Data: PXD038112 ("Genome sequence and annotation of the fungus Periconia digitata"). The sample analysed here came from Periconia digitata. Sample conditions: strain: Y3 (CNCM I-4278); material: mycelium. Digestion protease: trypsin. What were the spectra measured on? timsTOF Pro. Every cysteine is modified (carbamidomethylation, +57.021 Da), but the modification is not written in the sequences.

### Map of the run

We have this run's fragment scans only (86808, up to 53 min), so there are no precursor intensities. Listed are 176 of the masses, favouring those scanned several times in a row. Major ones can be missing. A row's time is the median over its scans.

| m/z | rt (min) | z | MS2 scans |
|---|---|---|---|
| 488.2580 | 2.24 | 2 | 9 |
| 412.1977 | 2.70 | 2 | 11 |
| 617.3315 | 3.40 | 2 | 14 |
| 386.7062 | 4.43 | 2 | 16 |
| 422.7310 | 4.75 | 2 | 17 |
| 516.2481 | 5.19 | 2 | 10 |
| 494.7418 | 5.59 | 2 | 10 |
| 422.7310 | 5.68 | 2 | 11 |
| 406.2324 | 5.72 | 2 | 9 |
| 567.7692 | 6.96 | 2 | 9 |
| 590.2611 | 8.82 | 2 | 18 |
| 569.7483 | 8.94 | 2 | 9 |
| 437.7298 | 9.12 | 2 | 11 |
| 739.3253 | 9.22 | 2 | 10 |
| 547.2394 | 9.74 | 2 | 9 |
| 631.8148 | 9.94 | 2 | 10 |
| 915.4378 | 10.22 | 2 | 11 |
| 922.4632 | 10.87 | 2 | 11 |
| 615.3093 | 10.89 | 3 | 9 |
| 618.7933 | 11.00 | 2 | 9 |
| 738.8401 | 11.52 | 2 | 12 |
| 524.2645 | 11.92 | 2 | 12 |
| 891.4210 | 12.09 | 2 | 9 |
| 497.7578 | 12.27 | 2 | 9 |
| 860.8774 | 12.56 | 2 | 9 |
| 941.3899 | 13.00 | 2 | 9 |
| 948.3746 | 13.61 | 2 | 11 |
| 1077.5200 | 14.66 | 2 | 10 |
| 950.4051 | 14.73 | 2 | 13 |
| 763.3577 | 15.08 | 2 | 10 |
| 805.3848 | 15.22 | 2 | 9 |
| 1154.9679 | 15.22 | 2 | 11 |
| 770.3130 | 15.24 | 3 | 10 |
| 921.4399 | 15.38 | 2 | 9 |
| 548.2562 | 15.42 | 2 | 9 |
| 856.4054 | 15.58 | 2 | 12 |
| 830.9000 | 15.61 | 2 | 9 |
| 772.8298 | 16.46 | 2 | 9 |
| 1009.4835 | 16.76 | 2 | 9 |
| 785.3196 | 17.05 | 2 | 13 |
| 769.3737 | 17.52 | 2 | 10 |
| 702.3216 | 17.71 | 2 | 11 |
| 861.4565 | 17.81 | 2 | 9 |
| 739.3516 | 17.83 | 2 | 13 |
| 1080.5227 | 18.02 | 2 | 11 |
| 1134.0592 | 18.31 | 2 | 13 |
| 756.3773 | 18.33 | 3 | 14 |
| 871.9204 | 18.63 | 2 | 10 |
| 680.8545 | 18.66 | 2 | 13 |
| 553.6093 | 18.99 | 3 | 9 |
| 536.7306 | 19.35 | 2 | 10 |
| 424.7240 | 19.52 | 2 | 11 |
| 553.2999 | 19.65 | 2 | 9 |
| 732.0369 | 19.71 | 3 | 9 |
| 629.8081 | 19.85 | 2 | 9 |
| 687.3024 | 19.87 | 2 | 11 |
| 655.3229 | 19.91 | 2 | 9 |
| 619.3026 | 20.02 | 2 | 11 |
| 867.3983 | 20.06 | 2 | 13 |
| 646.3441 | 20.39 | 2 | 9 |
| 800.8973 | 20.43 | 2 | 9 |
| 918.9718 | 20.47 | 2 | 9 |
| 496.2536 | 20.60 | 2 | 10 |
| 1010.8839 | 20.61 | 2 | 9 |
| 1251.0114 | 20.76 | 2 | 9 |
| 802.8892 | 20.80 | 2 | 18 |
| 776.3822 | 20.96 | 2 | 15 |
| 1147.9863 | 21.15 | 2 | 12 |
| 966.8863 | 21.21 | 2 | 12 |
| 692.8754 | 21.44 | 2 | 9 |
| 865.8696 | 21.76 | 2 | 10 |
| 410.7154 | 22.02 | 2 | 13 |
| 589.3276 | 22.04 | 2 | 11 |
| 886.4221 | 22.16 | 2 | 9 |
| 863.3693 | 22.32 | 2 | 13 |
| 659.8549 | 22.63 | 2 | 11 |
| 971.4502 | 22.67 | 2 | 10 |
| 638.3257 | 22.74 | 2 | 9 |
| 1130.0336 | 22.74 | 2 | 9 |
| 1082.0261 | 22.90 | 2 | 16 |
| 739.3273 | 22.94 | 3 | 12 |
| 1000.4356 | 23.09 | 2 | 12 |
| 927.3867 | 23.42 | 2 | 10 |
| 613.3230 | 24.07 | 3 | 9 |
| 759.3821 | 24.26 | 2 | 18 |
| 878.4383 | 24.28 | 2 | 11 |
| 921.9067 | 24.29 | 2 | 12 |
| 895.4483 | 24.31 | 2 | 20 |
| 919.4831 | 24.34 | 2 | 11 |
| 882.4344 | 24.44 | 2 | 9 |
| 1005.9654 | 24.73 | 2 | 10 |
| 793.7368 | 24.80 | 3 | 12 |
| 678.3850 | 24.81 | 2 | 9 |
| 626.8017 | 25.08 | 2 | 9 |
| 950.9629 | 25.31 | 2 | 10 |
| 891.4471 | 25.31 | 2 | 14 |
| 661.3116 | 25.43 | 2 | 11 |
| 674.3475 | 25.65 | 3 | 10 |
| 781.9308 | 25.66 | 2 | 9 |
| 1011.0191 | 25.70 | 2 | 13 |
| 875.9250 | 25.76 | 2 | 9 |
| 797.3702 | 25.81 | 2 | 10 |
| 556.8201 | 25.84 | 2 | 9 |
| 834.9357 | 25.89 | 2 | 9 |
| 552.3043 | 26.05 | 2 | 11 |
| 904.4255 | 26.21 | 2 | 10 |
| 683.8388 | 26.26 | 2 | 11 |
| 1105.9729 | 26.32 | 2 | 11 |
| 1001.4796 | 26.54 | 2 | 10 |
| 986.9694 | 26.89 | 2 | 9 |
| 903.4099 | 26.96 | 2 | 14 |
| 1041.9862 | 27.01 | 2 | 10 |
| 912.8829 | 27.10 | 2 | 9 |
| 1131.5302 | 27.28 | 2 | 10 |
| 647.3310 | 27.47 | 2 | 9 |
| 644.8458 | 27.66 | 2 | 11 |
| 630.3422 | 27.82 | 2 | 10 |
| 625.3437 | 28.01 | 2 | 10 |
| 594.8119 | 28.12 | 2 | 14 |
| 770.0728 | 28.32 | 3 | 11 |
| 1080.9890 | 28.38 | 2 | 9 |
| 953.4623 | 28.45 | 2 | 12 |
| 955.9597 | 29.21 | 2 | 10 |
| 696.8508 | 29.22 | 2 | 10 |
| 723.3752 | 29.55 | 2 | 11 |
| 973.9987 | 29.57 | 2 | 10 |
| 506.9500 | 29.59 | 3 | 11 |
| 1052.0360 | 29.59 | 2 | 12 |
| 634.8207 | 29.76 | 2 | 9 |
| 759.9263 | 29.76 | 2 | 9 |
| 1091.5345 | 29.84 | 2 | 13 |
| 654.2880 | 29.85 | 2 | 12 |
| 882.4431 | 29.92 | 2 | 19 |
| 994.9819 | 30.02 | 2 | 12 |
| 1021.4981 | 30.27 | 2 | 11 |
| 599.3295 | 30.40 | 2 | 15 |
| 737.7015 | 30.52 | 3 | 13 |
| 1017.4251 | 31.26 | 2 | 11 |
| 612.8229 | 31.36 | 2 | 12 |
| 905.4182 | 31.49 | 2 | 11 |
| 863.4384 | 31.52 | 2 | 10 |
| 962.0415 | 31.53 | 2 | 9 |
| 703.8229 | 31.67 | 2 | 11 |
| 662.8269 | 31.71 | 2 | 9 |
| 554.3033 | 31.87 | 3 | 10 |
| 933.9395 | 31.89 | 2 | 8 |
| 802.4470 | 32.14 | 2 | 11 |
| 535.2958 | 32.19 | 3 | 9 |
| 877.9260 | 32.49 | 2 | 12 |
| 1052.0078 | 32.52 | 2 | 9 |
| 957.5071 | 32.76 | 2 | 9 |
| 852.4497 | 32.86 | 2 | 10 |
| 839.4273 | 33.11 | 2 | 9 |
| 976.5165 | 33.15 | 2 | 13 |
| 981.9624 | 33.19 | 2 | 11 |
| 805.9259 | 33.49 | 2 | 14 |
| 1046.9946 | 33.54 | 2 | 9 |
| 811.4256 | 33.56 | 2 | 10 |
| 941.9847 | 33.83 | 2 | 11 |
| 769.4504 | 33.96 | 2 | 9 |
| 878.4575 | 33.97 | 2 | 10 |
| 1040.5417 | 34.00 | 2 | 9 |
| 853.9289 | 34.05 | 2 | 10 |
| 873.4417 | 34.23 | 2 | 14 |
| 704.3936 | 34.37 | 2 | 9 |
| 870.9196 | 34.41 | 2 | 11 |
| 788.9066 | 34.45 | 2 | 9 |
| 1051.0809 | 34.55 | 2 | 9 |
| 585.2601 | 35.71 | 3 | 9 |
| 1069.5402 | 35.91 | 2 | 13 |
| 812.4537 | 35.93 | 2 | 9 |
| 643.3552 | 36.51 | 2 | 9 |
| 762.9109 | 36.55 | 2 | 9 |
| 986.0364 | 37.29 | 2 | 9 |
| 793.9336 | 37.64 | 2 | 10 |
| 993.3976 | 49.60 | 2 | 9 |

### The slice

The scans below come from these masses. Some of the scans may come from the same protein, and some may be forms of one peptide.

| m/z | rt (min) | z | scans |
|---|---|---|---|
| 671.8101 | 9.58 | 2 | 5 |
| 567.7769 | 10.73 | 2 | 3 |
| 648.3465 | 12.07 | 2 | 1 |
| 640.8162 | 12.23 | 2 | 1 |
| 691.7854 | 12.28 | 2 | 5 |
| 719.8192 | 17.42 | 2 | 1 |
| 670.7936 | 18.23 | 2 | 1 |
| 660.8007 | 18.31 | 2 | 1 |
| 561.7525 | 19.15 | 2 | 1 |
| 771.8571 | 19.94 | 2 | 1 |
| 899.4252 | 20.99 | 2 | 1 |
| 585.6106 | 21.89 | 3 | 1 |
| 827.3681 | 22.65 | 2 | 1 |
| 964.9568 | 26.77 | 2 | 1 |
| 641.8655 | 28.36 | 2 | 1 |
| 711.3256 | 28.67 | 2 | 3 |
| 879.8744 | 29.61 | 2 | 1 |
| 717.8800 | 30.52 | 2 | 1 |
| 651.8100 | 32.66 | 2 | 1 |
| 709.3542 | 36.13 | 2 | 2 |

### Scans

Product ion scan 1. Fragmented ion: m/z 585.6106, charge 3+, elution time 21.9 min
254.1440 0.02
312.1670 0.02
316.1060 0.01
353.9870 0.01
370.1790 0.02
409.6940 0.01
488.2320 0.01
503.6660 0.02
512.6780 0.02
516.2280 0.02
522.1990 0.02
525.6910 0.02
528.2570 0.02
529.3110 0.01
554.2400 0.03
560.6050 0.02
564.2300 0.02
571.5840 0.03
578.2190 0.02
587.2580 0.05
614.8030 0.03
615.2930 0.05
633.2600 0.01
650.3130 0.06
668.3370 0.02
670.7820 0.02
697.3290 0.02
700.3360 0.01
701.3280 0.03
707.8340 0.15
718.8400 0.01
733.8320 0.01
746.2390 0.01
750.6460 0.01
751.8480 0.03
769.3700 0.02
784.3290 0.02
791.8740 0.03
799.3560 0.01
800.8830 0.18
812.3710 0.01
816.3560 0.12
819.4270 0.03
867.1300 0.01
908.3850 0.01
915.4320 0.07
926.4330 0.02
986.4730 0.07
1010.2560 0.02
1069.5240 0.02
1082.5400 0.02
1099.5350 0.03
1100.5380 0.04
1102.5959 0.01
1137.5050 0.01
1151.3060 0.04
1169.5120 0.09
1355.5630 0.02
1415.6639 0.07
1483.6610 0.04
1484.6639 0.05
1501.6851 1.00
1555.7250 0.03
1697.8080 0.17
Ranking:
#1 GPVSDAELAVDHQTGMK (99%)
From: Het-C-domain-containing protein (PDIGIT_LOCUS1108, A0A9W4XK51)
Interpreted peaks:
| m/z | ion |
|---|---|
| 614.8030 | y11²⁺ |
| 650.3130 | y12²⁺ |
| 701.3280 | y6 |
| 707.8340 | y13²⁺ |
| 769.3700 | b8 |
| 791.8740 | y15-H2O²⁺ |
| 800.8830 | y15²⁺ |
| 816.3560 | y7 |
| 915.4320 | y8 |
| 986.4730 | y9 |
| 1082.5400 | y10-NH3 |
| 1099.5350 | y10 |
| 1483.6610 | y14-H2O |
| 1484.6639 | y14-NH3 |
| 1501.6851 | y14 |
| 1697.8080 | y16 |

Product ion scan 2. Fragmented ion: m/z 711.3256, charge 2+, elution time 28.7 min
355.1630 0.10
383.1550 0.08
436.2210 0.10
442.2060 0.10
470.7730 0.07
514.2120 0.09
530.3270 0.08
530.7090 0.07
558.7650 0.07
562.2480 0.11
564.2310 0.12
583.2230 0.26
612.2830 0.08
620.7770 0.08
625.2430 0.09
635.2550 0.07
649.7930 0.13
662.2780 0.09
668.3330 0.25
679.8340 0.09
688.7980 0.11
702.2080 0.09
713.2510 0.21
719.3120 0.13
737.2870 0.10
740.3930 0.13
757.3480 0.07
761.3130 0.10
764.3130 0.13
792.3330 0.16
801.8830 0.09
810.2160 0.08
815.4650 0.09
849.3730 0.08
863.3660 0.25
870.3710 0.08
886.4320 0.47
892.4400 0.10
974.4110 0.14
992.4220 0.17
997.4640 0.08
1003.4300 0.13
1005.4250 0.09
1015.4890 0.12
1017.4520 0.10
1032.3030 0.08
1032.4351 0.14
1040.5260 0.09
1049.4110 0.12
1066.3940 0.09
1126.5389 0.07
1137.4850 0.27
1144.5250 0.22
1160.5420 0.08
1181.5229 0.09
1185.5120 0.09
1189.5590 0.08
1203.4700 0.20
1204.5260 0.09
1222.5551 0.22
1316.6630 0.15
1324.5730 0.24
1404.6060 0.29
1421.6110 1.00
Ranking:
#1 NYEEFAPGGFYK (80%)
From: RING-type E3 ubiquitin transferase (PDIGIT_LOCUS15052, A0A9W4UW78), if the peptide is right
Interpreted peaks:
| m/z | ion |
|---|---|
| 668.3330 | y6 |
| 737.2870 | b6-NH3 |
| 886.4320 | y8 |
| 997.4640 | y9-H2O |
| 1015.4890 | y9 |
| 1126.5389 | y10-H2O |
| 1144.5250 | y10 |

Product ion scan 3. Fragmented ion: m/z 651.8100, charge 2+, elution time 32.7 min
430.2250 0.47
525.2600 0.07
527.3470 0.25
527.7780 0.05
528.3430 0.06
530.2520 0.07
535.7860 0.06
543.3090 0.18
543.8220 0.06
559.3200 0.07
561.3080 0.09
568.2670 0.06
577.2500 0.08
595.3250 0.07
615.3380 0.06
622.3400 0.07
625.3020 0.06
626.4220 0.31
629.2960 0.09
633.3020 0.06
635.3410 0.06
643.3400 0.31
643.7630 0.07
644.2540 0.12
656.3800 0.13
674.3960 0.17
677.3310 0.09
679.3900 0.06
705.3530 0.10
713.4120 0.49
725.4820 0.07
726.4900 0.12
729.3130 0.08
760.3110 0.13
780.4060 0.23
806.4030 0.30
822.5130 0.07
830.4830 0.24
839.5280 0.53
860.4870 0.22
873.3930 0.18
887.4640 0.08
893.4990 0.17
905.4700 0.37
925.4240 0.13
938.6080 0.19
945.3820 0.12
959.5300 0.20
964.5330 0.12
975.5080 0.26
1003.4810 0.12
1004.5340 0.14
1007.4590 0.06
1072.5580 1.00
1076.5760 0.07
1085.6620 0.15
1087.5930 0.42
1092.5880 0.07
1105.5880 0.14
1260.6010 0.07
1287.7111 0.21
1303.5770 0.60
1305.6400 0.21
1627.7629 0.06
Ranking:
#1 DDPDFGLIPADK (99%)
From: Cutinase (PDIGIT_LOCUS3904, A0A9W4XGJ1)
Interpreted peaks:
| m/z | ion |
|---|---|
| 430.2250 | y4 |
| 527.7780 | y10-H2O²⁺ |
| 543.3090 | y5 |
| 643.3400 | int PDFGLI |
| 713.4120 | y7 |
| 760.3110 | b7 |
| 860.4870 | y8 |
| 873.3930 | b8 |
| 975.5080 | y9 |
| 1072.5580 | y10 |

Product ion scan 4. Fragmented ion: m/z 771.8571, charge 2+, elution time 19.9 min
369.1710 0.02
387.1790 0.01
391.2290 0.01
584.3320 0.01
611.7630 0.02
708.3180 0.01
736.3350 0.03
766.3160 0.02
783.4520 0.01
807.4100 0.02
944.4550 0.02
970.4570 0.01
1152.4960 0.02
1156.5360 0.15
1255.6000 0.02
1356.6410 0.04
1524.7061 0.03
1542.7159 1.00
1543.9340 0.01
Ranking:
#1 ADTVPDHPSTMPFK (90%)
From: gamma-glutamylcyclotransferase (PDIGIT_LOCUS14912, A0A9W4UV40)
Interpreted peaks:
| m/z | ion |
|---|---|
| 369.1710 | b4-H2O |
| 387.1790 | b4 |
| 391.2290 | y3 |
| 736.3350 | b7 |
| 807.4100 | y7 |
| 944.4550 | y8 |
| 1152.4960 | b11 |
| 1156.5360 | y10 |
| 1255.6000 | y11 |
| 1356.6410 | y12 |
| 1542.7159 | prec |

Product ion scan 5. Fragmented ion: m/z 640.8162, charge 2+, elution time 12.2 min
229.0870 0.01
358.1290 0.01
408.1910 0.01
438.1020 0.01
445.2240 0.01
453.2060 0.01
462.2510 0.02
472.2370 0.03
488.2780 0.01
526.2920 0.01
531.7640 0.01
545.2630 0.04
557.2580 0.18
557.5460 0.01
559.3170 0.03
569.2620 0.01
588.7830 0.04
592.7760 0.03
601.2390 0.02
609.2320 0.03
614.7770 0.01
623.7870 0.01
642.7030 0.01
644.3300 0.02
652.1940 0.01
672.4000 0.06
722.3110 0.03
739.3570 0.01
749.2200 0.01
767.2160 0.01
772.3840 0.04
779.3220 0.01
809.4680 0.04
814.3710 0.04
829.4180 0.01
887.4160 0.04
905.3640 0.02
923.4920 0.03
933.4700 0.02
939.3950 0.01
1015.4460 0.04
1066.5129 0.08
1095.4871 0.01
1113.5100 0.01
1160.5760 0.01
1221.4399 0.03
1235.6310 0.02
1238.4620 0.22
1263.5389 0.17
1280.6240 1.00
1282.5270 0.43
Ranking:
#1 NNENHLAEALR (90%)
From: Het-C-domain-containing protein (PDIGIT_LOCUS1108, A0A9W4XK51)
Interpreted peaks:
| m/z | ion |
|---|---|
| 229.0870 | b2 |
| 358.1290 | b3 |
| 462.2510 | y8²⁺ |
| 488.2780 | y4 |
| 559.3170 | y5 |
| 609.2320 | b5 |
| 672.4000 | y6 |
| 722.3110 | b6 |
| 809.4680 | y7 |
| 905.3640 | b8-NH3 |
| 923.4920 | y8 |
| 1280.6240 | prec |

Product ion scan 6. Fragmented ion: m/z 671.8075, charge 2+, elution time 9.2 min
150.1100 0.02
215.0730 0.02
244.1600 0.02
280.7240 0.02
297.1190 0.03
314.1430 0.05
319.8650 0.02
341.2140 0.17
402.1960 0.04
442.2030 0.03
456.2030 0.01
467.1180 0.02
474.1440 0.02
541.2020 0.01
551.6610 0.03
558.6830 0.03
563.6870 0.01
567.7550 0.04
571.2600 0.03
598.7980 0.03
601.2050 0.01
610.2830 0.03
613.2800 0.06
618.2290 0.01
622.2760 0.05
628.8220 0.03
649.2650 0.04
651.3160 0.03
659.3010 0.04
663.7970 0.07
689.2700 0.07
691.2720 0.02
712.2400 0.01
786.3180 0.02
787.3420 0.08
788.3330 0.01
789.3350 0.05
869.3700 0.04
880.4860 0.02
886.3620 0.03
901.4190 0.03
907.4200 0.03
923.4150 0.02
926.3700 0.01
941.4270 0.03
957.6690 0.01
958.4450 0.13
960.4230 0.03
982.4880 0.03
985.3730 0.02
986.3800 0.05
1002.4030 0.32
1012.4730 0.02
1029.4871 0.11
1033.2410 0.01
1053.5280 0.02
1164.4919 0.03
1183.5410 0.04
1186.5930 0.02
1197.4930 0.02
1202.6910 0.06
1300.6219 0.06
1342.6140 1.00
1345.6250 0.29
Ranking: unidentified

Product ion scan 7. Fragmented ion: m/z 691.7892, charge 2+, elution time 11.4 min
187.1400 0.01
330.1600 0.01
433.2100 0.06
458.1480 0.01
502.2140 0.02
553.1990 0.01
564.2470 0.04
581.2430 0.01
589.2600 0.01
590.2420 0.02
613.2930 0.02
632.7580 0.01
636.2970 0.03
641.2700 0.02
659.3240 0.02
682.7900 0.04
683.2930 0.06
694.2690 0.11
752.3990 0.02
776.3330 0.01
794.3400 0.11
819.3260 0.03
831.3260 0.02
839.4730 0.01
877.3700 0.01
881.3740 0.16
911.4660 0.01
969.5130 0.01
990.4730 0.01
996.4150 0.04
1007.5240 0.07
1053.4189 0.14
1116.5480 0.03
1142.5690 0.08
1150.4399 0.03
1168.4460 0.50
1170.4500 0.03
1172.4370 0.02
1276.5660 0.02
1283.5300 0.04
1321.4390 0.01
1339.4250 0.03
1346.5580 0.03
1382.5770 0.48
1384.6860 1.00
Ranking:
#1 TIDGDSTEMGGGSR (99%)
From: SH3 domain-containing protein (PDIGIT_LOCUS758, A0A9W4U3K8)
Interpreted peaks:
| m/z | ion |
|---|---|
| 187.1400 | a2 |
| 330.1600 | b3 |
| 433.2100 | y5 |
| 502.2140 | b5 |
| 564.2470 | y6 |
| 632.7580 | y13-NH3²⁺ |
| 641.2700 | y13²⁺ |
| 682.7900 | prec-H2O²⁺ |
| 683.2930 | prec-NH3²⁺ |
| 776.3330 | y8-H2O |
| 794.3400 | y8 |
| 819.3260 | b8 |
| 881.3740 | y9 |
| 996.4150 | y10 |
| 1053.4189 | y11 |
| 1150.4399 | y12-H2O |
| 1168.4460 | y12 |
| 1382.5770 | prec |

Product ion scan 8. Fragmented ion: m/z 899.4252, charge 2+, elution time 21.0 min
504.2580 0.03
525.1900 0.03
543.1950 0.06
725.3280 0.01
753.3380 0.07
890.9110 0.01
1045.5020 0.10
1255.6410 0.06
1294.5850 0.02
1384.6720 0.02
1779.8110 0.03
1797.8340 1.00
Ranking:
#1 DPNSEPIPASSAQPMTR (90%)
From: RING-type E3 ubiquitin transferase (PDIGIT_LOCUS15052, A0A9W4UW78)
Interpreted peaks:
| m/z | ion |
|---|---|
| 504.2580 | y4 |
| 525.1900 | b5-H2O |
| 753.3380 | b7 |
| 890.9110 | prec-NH3²⁺ |
| 1045.5020 | y10 |
| 1255.6410 | y12 |
| 1294.5850 | b13 |
| 1384.6720 | y13 |
| 1797.8340 | prec |

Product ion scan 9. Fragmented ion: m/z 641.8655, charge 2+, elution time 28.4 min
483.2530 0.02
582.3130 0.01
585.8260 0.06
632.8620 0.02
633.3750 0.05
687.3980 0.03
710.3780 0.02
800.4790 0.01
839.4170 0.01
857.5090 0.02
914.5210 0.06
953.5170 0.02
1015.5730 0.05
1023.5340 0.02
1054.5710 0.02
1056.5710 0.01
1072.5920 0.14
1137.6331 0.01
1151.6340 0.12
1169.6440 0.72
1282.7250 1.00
Ranking:
#1 IPGTGGLVQEALK (99%)
From: Het-C-domain-containing protein (PDIGIT_LOCUS1108, A0A9W4XK51)
Interpreted peaks:
| m/z | ion |
|---|---|
| 483.2530 | b6 |
| 632.8620 | prec-H2O²⁺ |
| 687.3980 | y6 |
| 800.4790 | y7 |
| 857.5090 | y8 |
| 914.5210 | y9 |
| 1015.5730 | y10 |
| 1023.5340 | b11 |
| 1054.5710 | y11-H2O |
| 1072.5920 | y11 |
| 1151.6340 | y12-H2O |
| 1169.6440 | y12 |
| 1282.7250 | prec |

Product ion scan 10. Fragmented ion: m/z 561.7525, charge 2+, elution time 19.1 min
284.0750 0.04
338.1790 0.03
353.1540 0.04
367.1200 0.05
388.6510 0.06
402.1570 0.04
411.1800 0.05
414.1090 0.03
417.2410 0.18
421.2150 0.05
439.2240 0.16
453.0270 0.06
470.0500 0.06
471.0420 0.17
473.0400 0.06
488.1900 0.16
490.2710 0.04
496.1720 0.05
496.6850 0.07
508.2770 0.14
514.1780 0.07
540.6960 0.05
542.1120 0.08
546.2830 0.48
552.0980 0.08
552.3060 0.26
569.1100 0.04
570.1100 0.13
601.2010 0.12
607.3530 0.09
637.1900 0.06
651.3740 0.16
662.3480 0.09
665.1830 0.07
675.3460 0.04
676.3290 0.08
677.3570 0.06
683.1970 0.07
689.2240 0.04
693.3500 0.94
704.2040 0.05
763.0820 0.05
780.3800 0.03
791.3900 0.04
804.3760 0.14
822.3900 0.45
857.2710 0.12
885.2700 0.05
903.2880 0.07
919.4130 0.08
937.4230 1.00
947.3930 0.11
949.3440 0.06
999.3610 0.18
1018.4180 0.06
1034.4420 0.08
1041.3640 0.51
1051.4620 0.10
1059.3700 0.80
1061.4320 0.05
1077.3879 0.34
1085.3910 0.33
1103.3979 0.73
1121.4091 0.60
Ranking:
#1 ANDEFELER (99%)
From: SH3 domain-containing protein (PDIGIT_LOCUS758, A0A9W4U3K8)
Interpreted peaks:
| m/z | ion |
|---|---|
| 417.2410 | y3 |
| 546.2830 | y4 |
| 675.3460 | y5-H2O |
| 676.3290 | y5-NH3 |
| 693.3500 | y5 |
| 804.3760 | y6-H2O |
| 822.3900 | y6 |
| 919.4130 | y7-H2O |
| 937.4230 | y7 |
| 1034.4420 | y8-NH3 |
| 1051.4620 | y8 |

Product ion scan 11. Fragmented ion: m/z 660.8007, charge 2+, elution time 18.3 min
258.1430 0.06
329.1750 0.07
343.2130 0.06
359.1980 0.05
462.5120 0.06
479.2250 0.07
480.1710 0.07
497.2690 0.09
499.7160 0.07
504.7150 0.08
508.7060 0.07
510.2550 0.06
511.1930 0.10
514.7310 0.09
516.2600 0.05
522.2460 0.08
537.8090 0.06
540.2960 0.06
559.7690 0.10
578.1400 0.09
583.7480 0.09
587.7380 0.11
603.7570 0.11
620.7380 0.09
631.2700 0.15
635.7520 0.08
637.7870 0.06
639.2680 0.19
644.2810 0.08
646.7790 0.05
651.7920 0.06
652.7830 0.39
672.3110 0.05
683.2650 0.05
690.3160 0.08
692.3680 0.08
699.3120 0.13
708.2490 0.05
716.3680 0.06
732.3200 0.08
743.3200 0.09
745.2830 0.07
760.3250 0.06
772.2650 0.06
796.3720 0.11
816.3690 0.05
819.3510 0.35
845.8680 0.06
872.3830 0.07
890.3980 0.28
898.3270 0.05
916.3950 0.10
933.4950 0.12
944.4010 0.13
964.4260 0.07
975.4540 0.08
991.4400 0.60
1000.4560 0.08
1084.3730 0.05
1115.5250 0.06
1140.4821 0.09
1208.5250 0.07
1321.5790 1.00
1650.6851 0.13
Ranking:
#1 LSETAEEWEAR (95%)
From: SH3 domain-containing protein (PDIGIT_LOCUS758, A0A9W4U3K8)
Interpreted peaks:
| m/z | ion |
|---|---|
| 651.7920 | prec-H2O²⁺ |
| 672.3110 | y5-H2O |
| 690.3160 | y5 |
| 760.3250 | b7 |
| 819.3510 | y6 |
| 872.3830 | y7-H2O |
| 890.3980 | y7 |
| 991.4400 | y8 |

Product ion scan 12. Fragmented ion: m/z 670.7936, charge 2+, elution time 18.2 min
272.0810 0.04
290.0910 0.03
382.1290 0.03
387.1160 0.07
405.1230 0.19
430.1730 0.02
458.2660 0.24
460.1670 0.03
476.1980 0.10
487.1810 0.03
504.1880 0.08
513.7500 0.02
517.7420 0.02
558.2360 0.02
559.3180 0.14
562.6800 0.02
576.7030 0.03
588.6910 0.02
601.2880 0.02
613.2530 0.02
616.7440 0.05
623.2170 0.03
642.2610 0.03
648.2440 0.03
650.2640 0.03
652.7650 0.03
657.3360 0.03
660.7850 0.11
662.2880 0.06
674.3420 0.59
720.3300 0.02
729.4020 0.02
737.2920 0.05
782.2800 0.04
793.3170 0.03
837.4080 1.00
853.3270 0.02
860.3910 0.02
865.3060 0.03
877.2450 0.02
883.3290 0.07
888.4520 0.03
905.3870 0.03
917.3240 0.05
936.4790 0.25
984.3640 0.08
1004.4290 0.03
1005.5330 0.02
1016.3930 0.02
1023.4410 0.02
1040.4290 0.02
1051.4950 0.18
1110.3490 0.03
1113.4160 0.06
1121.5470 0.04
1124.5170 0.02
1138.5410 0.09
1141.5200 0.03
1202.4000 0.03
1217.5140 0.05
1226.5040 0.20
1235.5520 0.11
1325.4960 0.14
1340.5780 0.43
Ranking:
#1 DSSDVYDTPVSR (99%)
From: SH3 domain-containing protein (PDIGIT_LOCUS758, A0A9W4U3K8)
Interpreted peaks:
| m/z | ion |
|---|---|
| 387.1160 | b4-H2O |
| 405.1230 | b4 |
| 458.2660 | y4 |
| 476.1980 | a5 |
| 504.1880 | b5 |
| 517.7420 | y9-NH3²⁺ |
| 559.3180 | y5 |
| 662.2880 | prec-NH3²⁺ |
| 674.3420 | y6 |
| 782.2800 | b7 |
| 837.4080 | y7 |
| 865.3060 | b8-H2O |
| 883.3290 | b8 |
| 936.4790 | y8 |
| 1051.4950 | y9 |
| 1138.5410 | y10 |

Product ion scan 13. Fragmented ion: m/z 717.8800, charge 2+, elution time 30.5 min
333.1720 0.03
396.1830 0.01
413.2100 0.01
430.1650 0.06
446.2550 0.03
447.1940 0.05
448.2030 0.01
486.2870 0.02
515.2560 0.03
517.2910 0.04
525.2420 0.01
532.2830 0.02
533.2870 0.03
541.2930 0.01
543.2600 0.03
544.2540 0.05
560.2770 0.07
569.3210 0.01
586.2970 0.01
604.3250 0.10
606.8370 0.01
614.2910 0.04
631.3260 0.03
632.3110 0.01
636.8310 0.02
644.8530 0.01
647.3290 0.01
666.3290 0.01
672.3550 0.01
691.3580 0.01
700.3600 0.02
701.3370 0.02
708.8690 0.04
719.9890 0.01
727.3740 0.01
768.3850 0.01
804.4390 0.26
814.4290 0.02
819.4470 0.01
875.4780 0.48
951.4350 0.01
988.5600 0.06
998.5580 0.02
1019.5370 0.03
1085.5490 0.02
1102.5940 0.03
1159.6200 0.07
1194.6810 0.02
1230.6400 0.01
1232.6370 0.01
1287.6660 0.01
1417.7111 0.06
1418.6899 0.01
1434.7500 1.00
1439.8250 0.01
Ranking:
#1 FGAGNIASISAIEGK (99%)
From: Het-C-domain-containing protein (PDIGIT_LOCUS1108, A0A9W4XK51)
Interpreted peaks:
| m/z | ion |
|---|---|
| 333.1720 | y3 |
| 430.1650 | b5-NH3 |
| 446.2550 | y4 |
| 447.1940 | b5 |
| 517.2910 | y5 |
| 532.2830 | a6 |
| 543.2600 | b6-NH3 |
| 560.2770 | b6 |
| 604.3250 | y6 |
| 606.8370 | y13-H2O²⁺ |
| 614.2910 | b7-NH3 |
| 631.3260 | b7 |
| 708.8690 | prec-H2O²⁺ |
| 804.4390 | y8 |
| 875.4780 | y9 |
| 988.5600 | y10 |
| 1085.5490 | b12-NH3 |
| 1102.5940 | b12 |
| 1159.6200 | y12 |
| 1230.6400 | y13 |
| 1287.6660 | y14 |
| 1434.7500 | prec |

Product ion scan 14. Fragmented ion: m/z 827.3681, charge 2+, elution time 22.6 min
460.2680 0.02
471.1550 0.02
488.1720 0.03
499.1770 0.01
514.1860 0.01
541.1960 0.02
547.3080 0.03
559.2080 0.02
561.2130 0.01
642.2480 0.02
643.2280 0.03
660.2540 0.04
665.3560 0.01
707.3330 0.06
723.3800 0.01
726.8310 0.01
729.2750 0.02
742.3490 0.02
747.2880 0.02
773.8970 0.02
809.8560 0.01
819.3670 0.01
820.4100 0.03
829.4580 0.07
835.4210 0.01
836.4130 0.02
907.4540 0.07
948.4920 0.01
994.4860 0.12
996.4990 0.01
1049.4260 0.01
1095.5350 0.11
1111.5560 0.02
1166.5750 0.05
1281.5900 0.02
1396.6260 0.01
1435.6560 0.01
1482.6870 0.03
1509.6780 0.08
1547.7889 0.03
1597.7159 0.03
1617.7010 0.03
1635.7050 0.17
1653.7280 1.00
Ranking:
#1 GSGGNDATSSLCSALEK (99%)
From: Het-C-domain-containing protein (PDIGIT_LOCUS1108, A0A9W4XK51)
Interpreted peaks:
| m/z | ion |
|---|---|
| 460.2680 | y4 |
| 471.1550 | b6-NH3 |
| 488.1720 | b6 |
| 541.1960 | b7-H2O |
| 547.3080 | y5 |
| 559.2080 | b7 |
| 642.2480 | b8-H2O |
| 643.2280 | b8-NH3 |
| 660.2540 | b8 |
| 707.3330 | y6 |
| 726.8310 | y14²⁺ |
| 729.2750 | b9-H2O |
| 747.2880 | b9 |
| 820.4100 | y7 |
| 907.4540 | y8 |
| 994.4860 | y9 |
| 1095.5350 | y10 |
| 1166.5750 | y11 |
| 1281.5900 | y12 |
| 1435.6560 | y14-NH3 |
| 1509.6780 | y15 |
| 1653.7280 | prec |

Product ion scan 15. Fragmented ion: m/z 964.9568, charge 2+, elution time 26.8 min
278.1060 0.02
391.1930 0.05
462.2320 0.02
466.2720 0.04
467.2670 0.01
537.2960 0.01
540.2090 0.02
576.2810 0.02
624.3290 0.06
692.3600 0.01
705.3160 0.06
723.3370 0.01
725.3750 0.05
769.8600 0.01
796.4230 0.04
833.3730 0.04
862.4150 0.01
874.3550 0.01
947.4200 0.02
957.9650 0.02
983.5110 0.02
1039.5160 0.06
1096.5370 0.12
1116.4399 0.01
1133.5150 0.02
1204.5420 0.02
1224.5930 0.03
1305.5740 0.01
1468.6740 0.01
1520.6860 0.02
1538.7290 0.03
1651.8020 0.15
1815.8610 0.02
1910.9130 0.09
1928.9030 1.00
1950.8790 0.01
Ranking:
#1 NYIANEQGGWATSAGYVK (99%)
From: Het-C-domain-containing protein (PDIGIT_LOCUS1108, A0A9W4XK51)
Interpreted peaks:
| m/z | ion |
|---|---|
| 391.1930 | b3 |
| 462.2320 | b4 |
| 466.2720 | y4 |
| 537.2960 | y5 |
| 576.2810 | b5 |
| 624.3290 | y6 |
| 705.3160 | b6 |
| 725.3750 | y7 |
| 769.8600 | y15²⁺ |
| 796.4230 | y8 |
| 833.3730 | b7 |
| 947.4200 | b9 |
| 1039.5160 | y10 |
| 1096.5370 | y11 |
| 1133.5150 | b10 |
| 1204.5420 | b11 |
| 1224.5930 | y12 |
| 1305.5740 | b12 |
| 1520.6860 | b15 |
| 1538.7290 | y15 |
| 1651.8020 | y16 |
| 1928.9030 | prec |

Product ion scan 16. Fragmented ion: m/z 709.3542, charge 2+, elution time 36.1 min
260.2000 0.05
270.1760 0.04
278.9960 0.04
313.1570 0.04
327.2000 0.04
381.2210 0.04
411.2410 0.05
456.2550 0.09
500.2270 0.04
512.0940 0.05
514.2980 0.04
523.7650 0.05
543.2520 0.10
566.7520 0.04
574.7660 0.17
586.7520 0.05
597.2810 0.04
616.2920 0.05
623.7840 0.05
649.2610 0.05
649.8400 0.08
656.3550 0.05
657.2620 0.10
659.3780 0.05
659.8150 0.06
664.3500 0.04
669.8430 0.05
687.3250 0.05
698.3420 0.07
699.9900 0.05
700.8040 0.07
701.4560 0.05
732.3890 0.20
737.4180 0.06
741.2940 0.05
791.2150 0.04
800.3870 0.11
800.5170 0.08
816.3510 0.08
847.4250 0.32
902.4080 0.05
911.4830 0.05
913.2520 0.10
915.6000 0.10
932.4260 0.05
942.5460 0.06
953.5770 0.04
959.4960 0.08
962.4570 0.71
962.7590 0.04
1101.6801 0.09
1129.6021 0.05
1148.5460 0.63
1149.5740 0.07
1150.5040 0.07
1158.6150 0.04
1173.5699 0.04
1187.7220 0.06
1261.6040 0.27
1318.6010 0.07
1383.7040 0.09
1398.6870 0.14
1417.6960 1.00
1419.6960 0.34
Ranking:
#1 VGIWDDGWATGIK (99%)
From: SH3 domain-containing protein (PDIGIT_LOCUS758, A0A9W4U3K8)
Interpreted peaks:
| m/z | ion |
|---|---|
| 260.2000 | y2 |
| 270.1760 | b3 |
| 456.2550 | b4 |
| 574.7660 | y10²⁺ |
| 659.8150 | y12²⁺ |
| 732.3890 | y7 |
| 847.4250 | y8 |
| 962.4570 | y9 |
| 1148.5460 | y10 |
| 1261.6040 | y11 |
| 1417.6960 | prec |

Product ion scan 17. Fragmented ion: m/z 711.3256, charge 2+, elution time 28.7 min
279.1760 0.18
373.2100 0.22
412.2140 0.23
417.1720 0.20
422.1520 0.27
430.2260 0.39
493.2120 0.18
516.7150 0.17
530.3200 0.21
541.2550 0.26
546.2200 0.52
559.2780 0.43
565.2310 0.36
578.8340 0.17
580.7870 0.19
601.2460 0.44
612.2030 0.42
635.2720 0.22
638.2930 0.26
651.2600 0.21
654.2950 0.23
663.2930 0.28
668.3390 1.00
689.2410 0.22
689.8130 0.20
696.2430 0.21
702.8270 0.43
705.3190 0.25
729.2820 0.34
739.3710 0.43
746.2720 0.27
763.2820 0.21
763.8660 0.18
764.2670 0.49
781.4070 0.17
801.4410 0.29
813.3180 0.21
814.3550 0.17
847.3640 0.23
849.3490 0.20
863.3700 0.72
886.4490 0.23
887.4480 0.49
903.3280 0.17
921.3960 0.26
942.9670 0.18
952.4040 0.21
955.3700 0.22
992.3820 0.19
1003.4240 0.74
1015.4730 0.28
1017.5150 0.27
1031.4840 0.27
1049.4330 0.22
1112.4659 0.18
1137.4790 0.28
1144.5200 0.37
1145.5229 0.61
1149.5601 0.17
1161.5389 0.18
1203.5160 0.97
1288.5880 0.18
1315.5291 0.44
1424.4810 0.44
Ranking:
#1 NYEEFAPGGFYK (90%)
From: RING-type E3 ubiquitin transferase (PDIGIT_LOCUS15052, A0A9W4UW78)
Interpreted peaks:
| m/z | ion |
|---|---|
| 654.2950 | y11²⁺ |
| 668.3390 | y6 |
| 739.3710 | y7 |
| 886.4490 | y8 |
| 1015.4730 | y9 |
| 1112.4659 | b10 |
| 1144.5200 | y10 |

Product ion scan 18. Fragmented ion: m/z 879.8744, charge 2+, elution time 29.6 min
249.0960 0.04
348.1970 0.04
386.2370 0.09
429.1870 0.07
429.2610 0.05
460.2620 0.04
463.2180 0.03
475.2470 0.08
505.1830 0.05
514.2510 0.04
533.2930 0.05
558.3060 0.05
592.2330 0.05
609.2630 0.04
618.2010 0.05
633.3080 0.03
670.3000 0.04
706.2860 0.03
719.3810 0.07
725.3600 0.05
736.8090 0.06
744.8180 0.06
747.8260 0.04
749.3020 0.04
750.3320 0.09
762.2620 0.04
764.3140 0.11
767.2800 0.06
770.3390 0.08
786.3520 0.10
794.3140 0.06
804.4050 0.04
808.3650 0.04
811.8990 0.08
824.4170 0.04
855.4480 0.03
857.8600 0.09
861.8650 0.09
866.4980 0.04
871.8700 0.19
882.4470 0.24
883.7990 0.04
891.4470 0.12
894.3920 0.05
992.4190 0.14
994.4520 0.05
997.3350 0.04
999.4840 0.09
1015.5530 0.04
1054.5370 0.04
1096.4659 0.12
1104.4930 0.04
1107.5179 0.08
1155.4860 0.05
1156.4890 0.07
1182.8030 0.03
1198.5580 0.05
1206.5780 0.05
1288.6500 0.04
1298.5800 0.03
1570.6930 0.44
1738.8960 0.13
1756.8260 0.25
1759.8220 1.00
Ranking:
#1 GMVGCVYEVTASDYAH (80%)
From: gamma-glutamylcyclotransferase (PDIGIT_LOCUS14912, A0A9W4UV40), if the peptide is right
Interpreted peaks:
| m/z | ion |
|---|---|
| 505.1830 | b5 |
| 592.2330 | y5 |
| 749.3020 | b7-H2O |
| 764.3140 | y7 |
| 992.4190 | y9 |
| 1096.4659 | b10 |
| 1155.4860 | y10 |
| 1156.4890 | y10 13C |
| 1570.6930 | y14 |

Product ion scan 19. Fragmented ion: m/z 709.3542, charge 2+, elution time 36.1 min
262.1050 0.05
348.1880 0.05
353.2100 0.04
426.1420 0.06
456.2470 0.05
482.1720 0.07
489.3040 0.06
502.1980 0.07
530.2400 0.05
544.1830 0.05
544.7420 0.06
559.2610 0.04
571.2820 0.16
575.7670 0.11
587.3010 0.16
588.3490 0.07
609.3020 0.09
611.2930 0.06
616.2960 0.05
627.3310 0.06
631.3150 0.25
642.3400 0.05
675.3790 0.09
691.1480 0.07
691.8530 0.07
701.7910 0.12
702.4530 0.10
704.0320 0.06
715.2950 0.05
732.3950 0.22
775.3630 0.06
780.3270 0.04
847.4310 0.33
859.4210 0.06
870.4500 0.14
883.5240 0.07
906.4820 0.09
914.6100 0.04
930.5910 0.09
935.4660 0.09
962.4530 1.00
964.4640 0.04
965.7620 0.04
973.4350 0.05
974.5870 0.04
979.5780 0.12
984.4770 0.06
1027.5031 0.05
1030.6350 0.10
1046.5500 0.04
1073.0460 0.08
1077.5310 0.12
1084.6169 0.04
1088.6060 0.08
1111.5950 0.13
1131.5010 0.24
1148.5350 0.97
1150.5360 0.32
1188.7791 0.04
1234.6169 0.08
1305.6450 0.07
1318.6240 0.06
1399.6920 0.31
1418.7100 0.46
The same precursor as scan 16 and at about the same time. The peaks in common include that scan's y7, y8, y9 and y10.
Ranking:
#1 VGIWDDGWATGIK (99%)
From: SH3 domain-containing protein (PDIGIT_LOCUS758, A0A9W4U3K8)
Interpreted peaks:
| m/z | ion |
|---|---|
| 489.3040 | y5 |
| 571.2820 | b5 |
| 631.3150 | y11²⁺ |
| 675.3790 | y6 |
| 732.3950 | y7 |
| 847.4310 | y8 |
| 962.4530 | y9 |
| 1131.5010 | y10-NH3 |
| 1148.5350 | y10 |
| 1318.6240 | y12 |

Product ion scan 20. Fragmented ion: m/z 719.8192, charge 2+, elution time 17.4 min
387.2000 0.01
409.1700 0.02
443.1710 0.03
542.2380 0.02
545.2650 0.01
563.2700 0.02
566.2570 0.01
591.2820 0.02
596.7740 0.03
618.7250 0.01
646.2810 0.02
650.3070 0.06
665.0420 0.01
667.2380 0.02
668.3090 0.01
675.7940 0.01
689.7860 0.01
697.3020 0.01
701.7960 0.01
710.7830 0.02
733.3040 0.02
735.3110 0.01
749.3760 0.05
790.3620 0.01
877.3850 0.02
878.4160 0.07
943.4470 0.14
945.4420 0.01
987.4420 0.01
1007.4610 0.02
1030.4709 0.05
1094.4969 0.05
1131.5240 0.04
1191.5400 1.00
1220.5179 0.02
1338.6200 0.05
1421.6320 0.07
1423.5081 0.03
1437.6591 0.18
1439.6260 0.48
Ranking:
#1 SGYTSPLSGSDPDR (90%)
From: SH3 domain-containing protein (PDIGIT_LOCUS758, A0A9W4U3K8)
Interpreted peaks:
| m/z | ion |
|---|---|
| 387.2000 | y3 |
| 409.1700 | b4 |
| 566.2570 | y11²⁺ |
| 646.2810 | y6 |
| 733.3040 | y7 |
| 943.4470 | y9 |
| 1030.4709 | y10 |
| 1131.5240 | y11 |
Looks chimeric with: TFPSEEVSSTEAR (2+), giving y6 650.3070, y7 749.3760, b7 790.3620, b8 877.3850, y8 878.4160, y9 1007.4610, y10 1094.4969, y11 1191.5400, y12 1338.6200

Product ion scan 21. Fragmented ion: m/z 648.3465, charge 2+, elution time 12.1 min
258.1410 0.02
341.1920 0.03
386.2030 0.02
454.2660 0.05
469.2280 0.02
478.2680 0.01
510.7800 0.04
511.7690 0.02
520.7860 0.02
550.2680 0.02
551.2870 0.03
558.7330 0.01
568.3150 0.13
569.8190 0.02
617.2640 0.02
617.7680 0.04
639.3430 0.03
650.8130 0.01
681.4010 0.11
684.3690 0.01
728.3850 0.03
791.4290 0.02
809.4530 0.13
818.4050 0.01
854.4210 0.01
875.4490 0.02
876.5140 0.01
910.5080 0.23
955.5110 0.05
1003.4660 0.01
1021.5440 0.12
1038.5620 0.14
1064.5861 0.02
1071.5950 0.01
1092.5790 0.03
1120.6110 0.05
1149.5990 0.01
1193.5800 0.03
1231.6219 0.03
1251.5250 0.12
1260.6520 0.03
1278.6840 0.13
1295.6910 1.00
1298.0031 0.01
Ranking:
#1 TGVQTQINLHGK (99%)
From: Het-C-domain-containing protein (PDIGIT_LOCUS1108, A0A9W4XK51)
Interpreted peaks:
| m/z | ion |
|---|---|
| 258.1410 | b3 |
| 341.1920 | y3 |
| 386.2030 | b4 |
| 454.2660 | y4 |
| 510.7800 | y9-H2O²⁺ |
| 551.2870 | y5-NH3 |
| 568.3150 | y5 |
| 639.3430 | prec-H2O²⁺ |
| 681.4010 | y6 |
| 728.3850 | b7 |
| 809.4530 | y7 |
| 910.5080 | y8 |
| 955.5110 | b9 |
| 1021.5440 | y9-NH3 |
| 1038.5620 | y9 |
| 1092.5790 | b10 |
| 1120.6110 | y10-NH3 |
| 1149.5990 | b11 |
| 1295.6910 | prec |

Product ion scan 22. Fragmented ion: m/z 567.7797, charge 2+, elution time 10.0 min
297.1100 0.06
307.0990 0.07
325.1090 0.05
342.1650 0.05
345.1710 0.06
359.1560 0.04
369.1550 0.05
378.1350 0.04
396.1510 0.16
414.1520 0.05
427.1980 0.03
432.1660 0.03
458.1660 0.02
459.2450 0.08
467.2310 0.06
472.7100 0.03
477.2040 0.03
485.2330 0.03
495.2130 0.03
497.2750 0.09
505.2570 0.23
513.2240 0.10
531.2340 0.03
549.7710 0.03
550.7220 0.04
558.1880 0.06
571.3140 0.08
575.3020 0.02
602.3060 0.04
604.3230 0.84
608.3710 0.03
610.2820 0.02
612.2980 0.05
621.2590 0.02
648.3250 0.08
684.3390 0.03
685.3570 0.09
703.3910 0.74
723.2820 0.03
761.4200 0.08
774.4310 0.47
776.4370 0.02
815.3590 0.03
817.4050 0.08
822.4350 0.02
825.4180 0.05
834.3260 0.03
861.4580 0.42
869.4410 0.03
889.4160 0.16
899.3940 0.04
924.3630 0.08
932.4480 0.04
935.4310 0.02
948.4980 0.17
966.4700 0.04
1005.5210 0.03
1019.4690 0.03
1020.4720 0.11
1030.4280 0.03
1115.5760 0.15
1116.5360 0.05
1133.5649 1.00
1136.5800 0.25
Ranking:
#1 EGSSAVVESAAK (99%)
From: Het-C-domain-containing protein (PDIGIT_LOCUS1108, A0A9W4XK51)
Interpreted peaks:
| m/z | ion |
|---|---|
| 345.1710 | int SSAV |
| 414.1520 | b5-H2O |
| 432.1660 | b5 |
| 505.2570 | y5 |
| 513.2240 | b6-H2O |
| 531.2340 | b6 |
| 604.3230 | y6 |
| 612.2980 | b7-H2O |
| 703.3910 | y7 |
| 774.4310 | y8 |
| 861.4580 | y9 |
| 899.3940 | b10-H2O |
| 948.4980 | y10 |
| 1005.5210 | y11 |

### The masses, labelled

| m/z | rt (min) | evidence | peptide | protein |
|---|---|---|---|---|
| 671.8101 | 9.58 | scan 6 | no label | - |
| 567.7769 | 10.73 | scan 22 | EGSSAVVESAAK | Het-C-domain-containing protein (A0A9W4XK51) |
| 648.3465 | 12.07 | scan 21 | TGVQTQINLHGK | Het-C-domain-containing protein (A0A9W4XK51) |
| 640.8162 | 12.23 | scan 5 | NNENHLAEALR | Het-C-domain-containing protein (A0A9W4XK51) |
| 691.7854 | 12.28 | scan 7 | TIDGDSTEMGGGSR | SH3 domain-containing protein (A0A9W4U3K8) |
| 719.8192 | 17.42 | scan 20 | SGYTSPLSGSDPDR | SH3 domain-containing protein (A0A9W4U3K8) |
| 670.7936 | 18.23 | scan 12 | DSSDVYDTPVSR | SH3 domain-containing protein (A0A9W4U3K8) |
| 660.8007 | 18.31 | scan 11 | LSETAEEWEAR | SH3 domain-containing protein (A0A9W4U3K8) |
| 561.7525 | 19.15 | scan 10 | ANDEFELER | SH3 domain-containing protein (A0A9W4U3K8) |
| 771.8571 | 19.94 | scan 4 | ADTVPDHPSTMPFK | gamma-glutamylcyclotransferase (A0A9W4UV40) |
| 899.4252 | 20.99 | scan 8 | DPNSEPIPASSAQPMTR | RING-type E3 ubiquitin transferase (A0A9W4UW78) |
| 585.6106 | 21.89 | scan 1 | GPVSDAELAVDHQTGMK | Het-C-domain-containing protein (A0A9W4XK51) |
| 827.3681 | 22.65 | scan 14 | GSGGNDATSSLCSALEK | Het-C-domain-containing protein (A0A9W4XK51) |
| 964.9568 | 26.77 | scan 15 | NYIANEQGGWATSAGYVK | Het-C-domain-containing protein (A0A9W4XK51) |
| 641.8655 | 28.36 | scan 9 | IPGTGGLVQEALK | Het-C-domain-containing protein (A0A9W4XK51) |
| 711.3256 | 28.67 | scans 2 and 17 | NYEEFAPGGFYK | RING-type E3 ubiquitin transferase (A0A9W4UW78) |
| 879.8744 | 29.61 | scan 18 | GMVGCVYEVTASDYAH (uncertain) | gamma-glutamylcyclotransferase (A0A9W4UV40), if the peptide is right |
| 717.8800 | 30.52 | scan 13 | FGAGNIASISAIEGK | Het-C-domain-containing protein (A0A9W4XK51) |
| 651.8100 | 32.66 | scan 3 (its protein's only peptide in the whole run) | DDPDFGLIPADK | Cutinase (A0A9W4XGJ1) (rests on one peptide) |
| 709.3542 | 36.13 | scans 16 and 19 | VGIWDDGWATGIK | SH3 domain-containing protein (A0A9W4U3K8) |

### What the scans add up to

- Scans 1, 5, 9, 13, 14, 15, 21 and 22: 8 peptides of Het-C-domain-containing protein (PDIGIT_LOCUS1108, A0A9W4XK51). These scans cover residues 26-40, 139-173, 195-205, 240-251, 305-334 and 450-461 of its 773 residues.
- Scans 7, 10, 11, 12, 16, 19 and 20: 6 peptides of SH3 domain-containing protein (PDIGIT_LOCUS758, A0A9W4U3K8). These scans cover residues 383-394, 422-435, 479-487, 494-517 and 558-571 of its 579 residues.
- Scans 8 and 17: 2 peptides of RING-type E3 ubiquitin transferase (PDIGIT_LOCUS15052, A0A9W4UW78). These scans cover residues 170-181 and 417-433 of its 796 residues. Scan 2 may belong here too.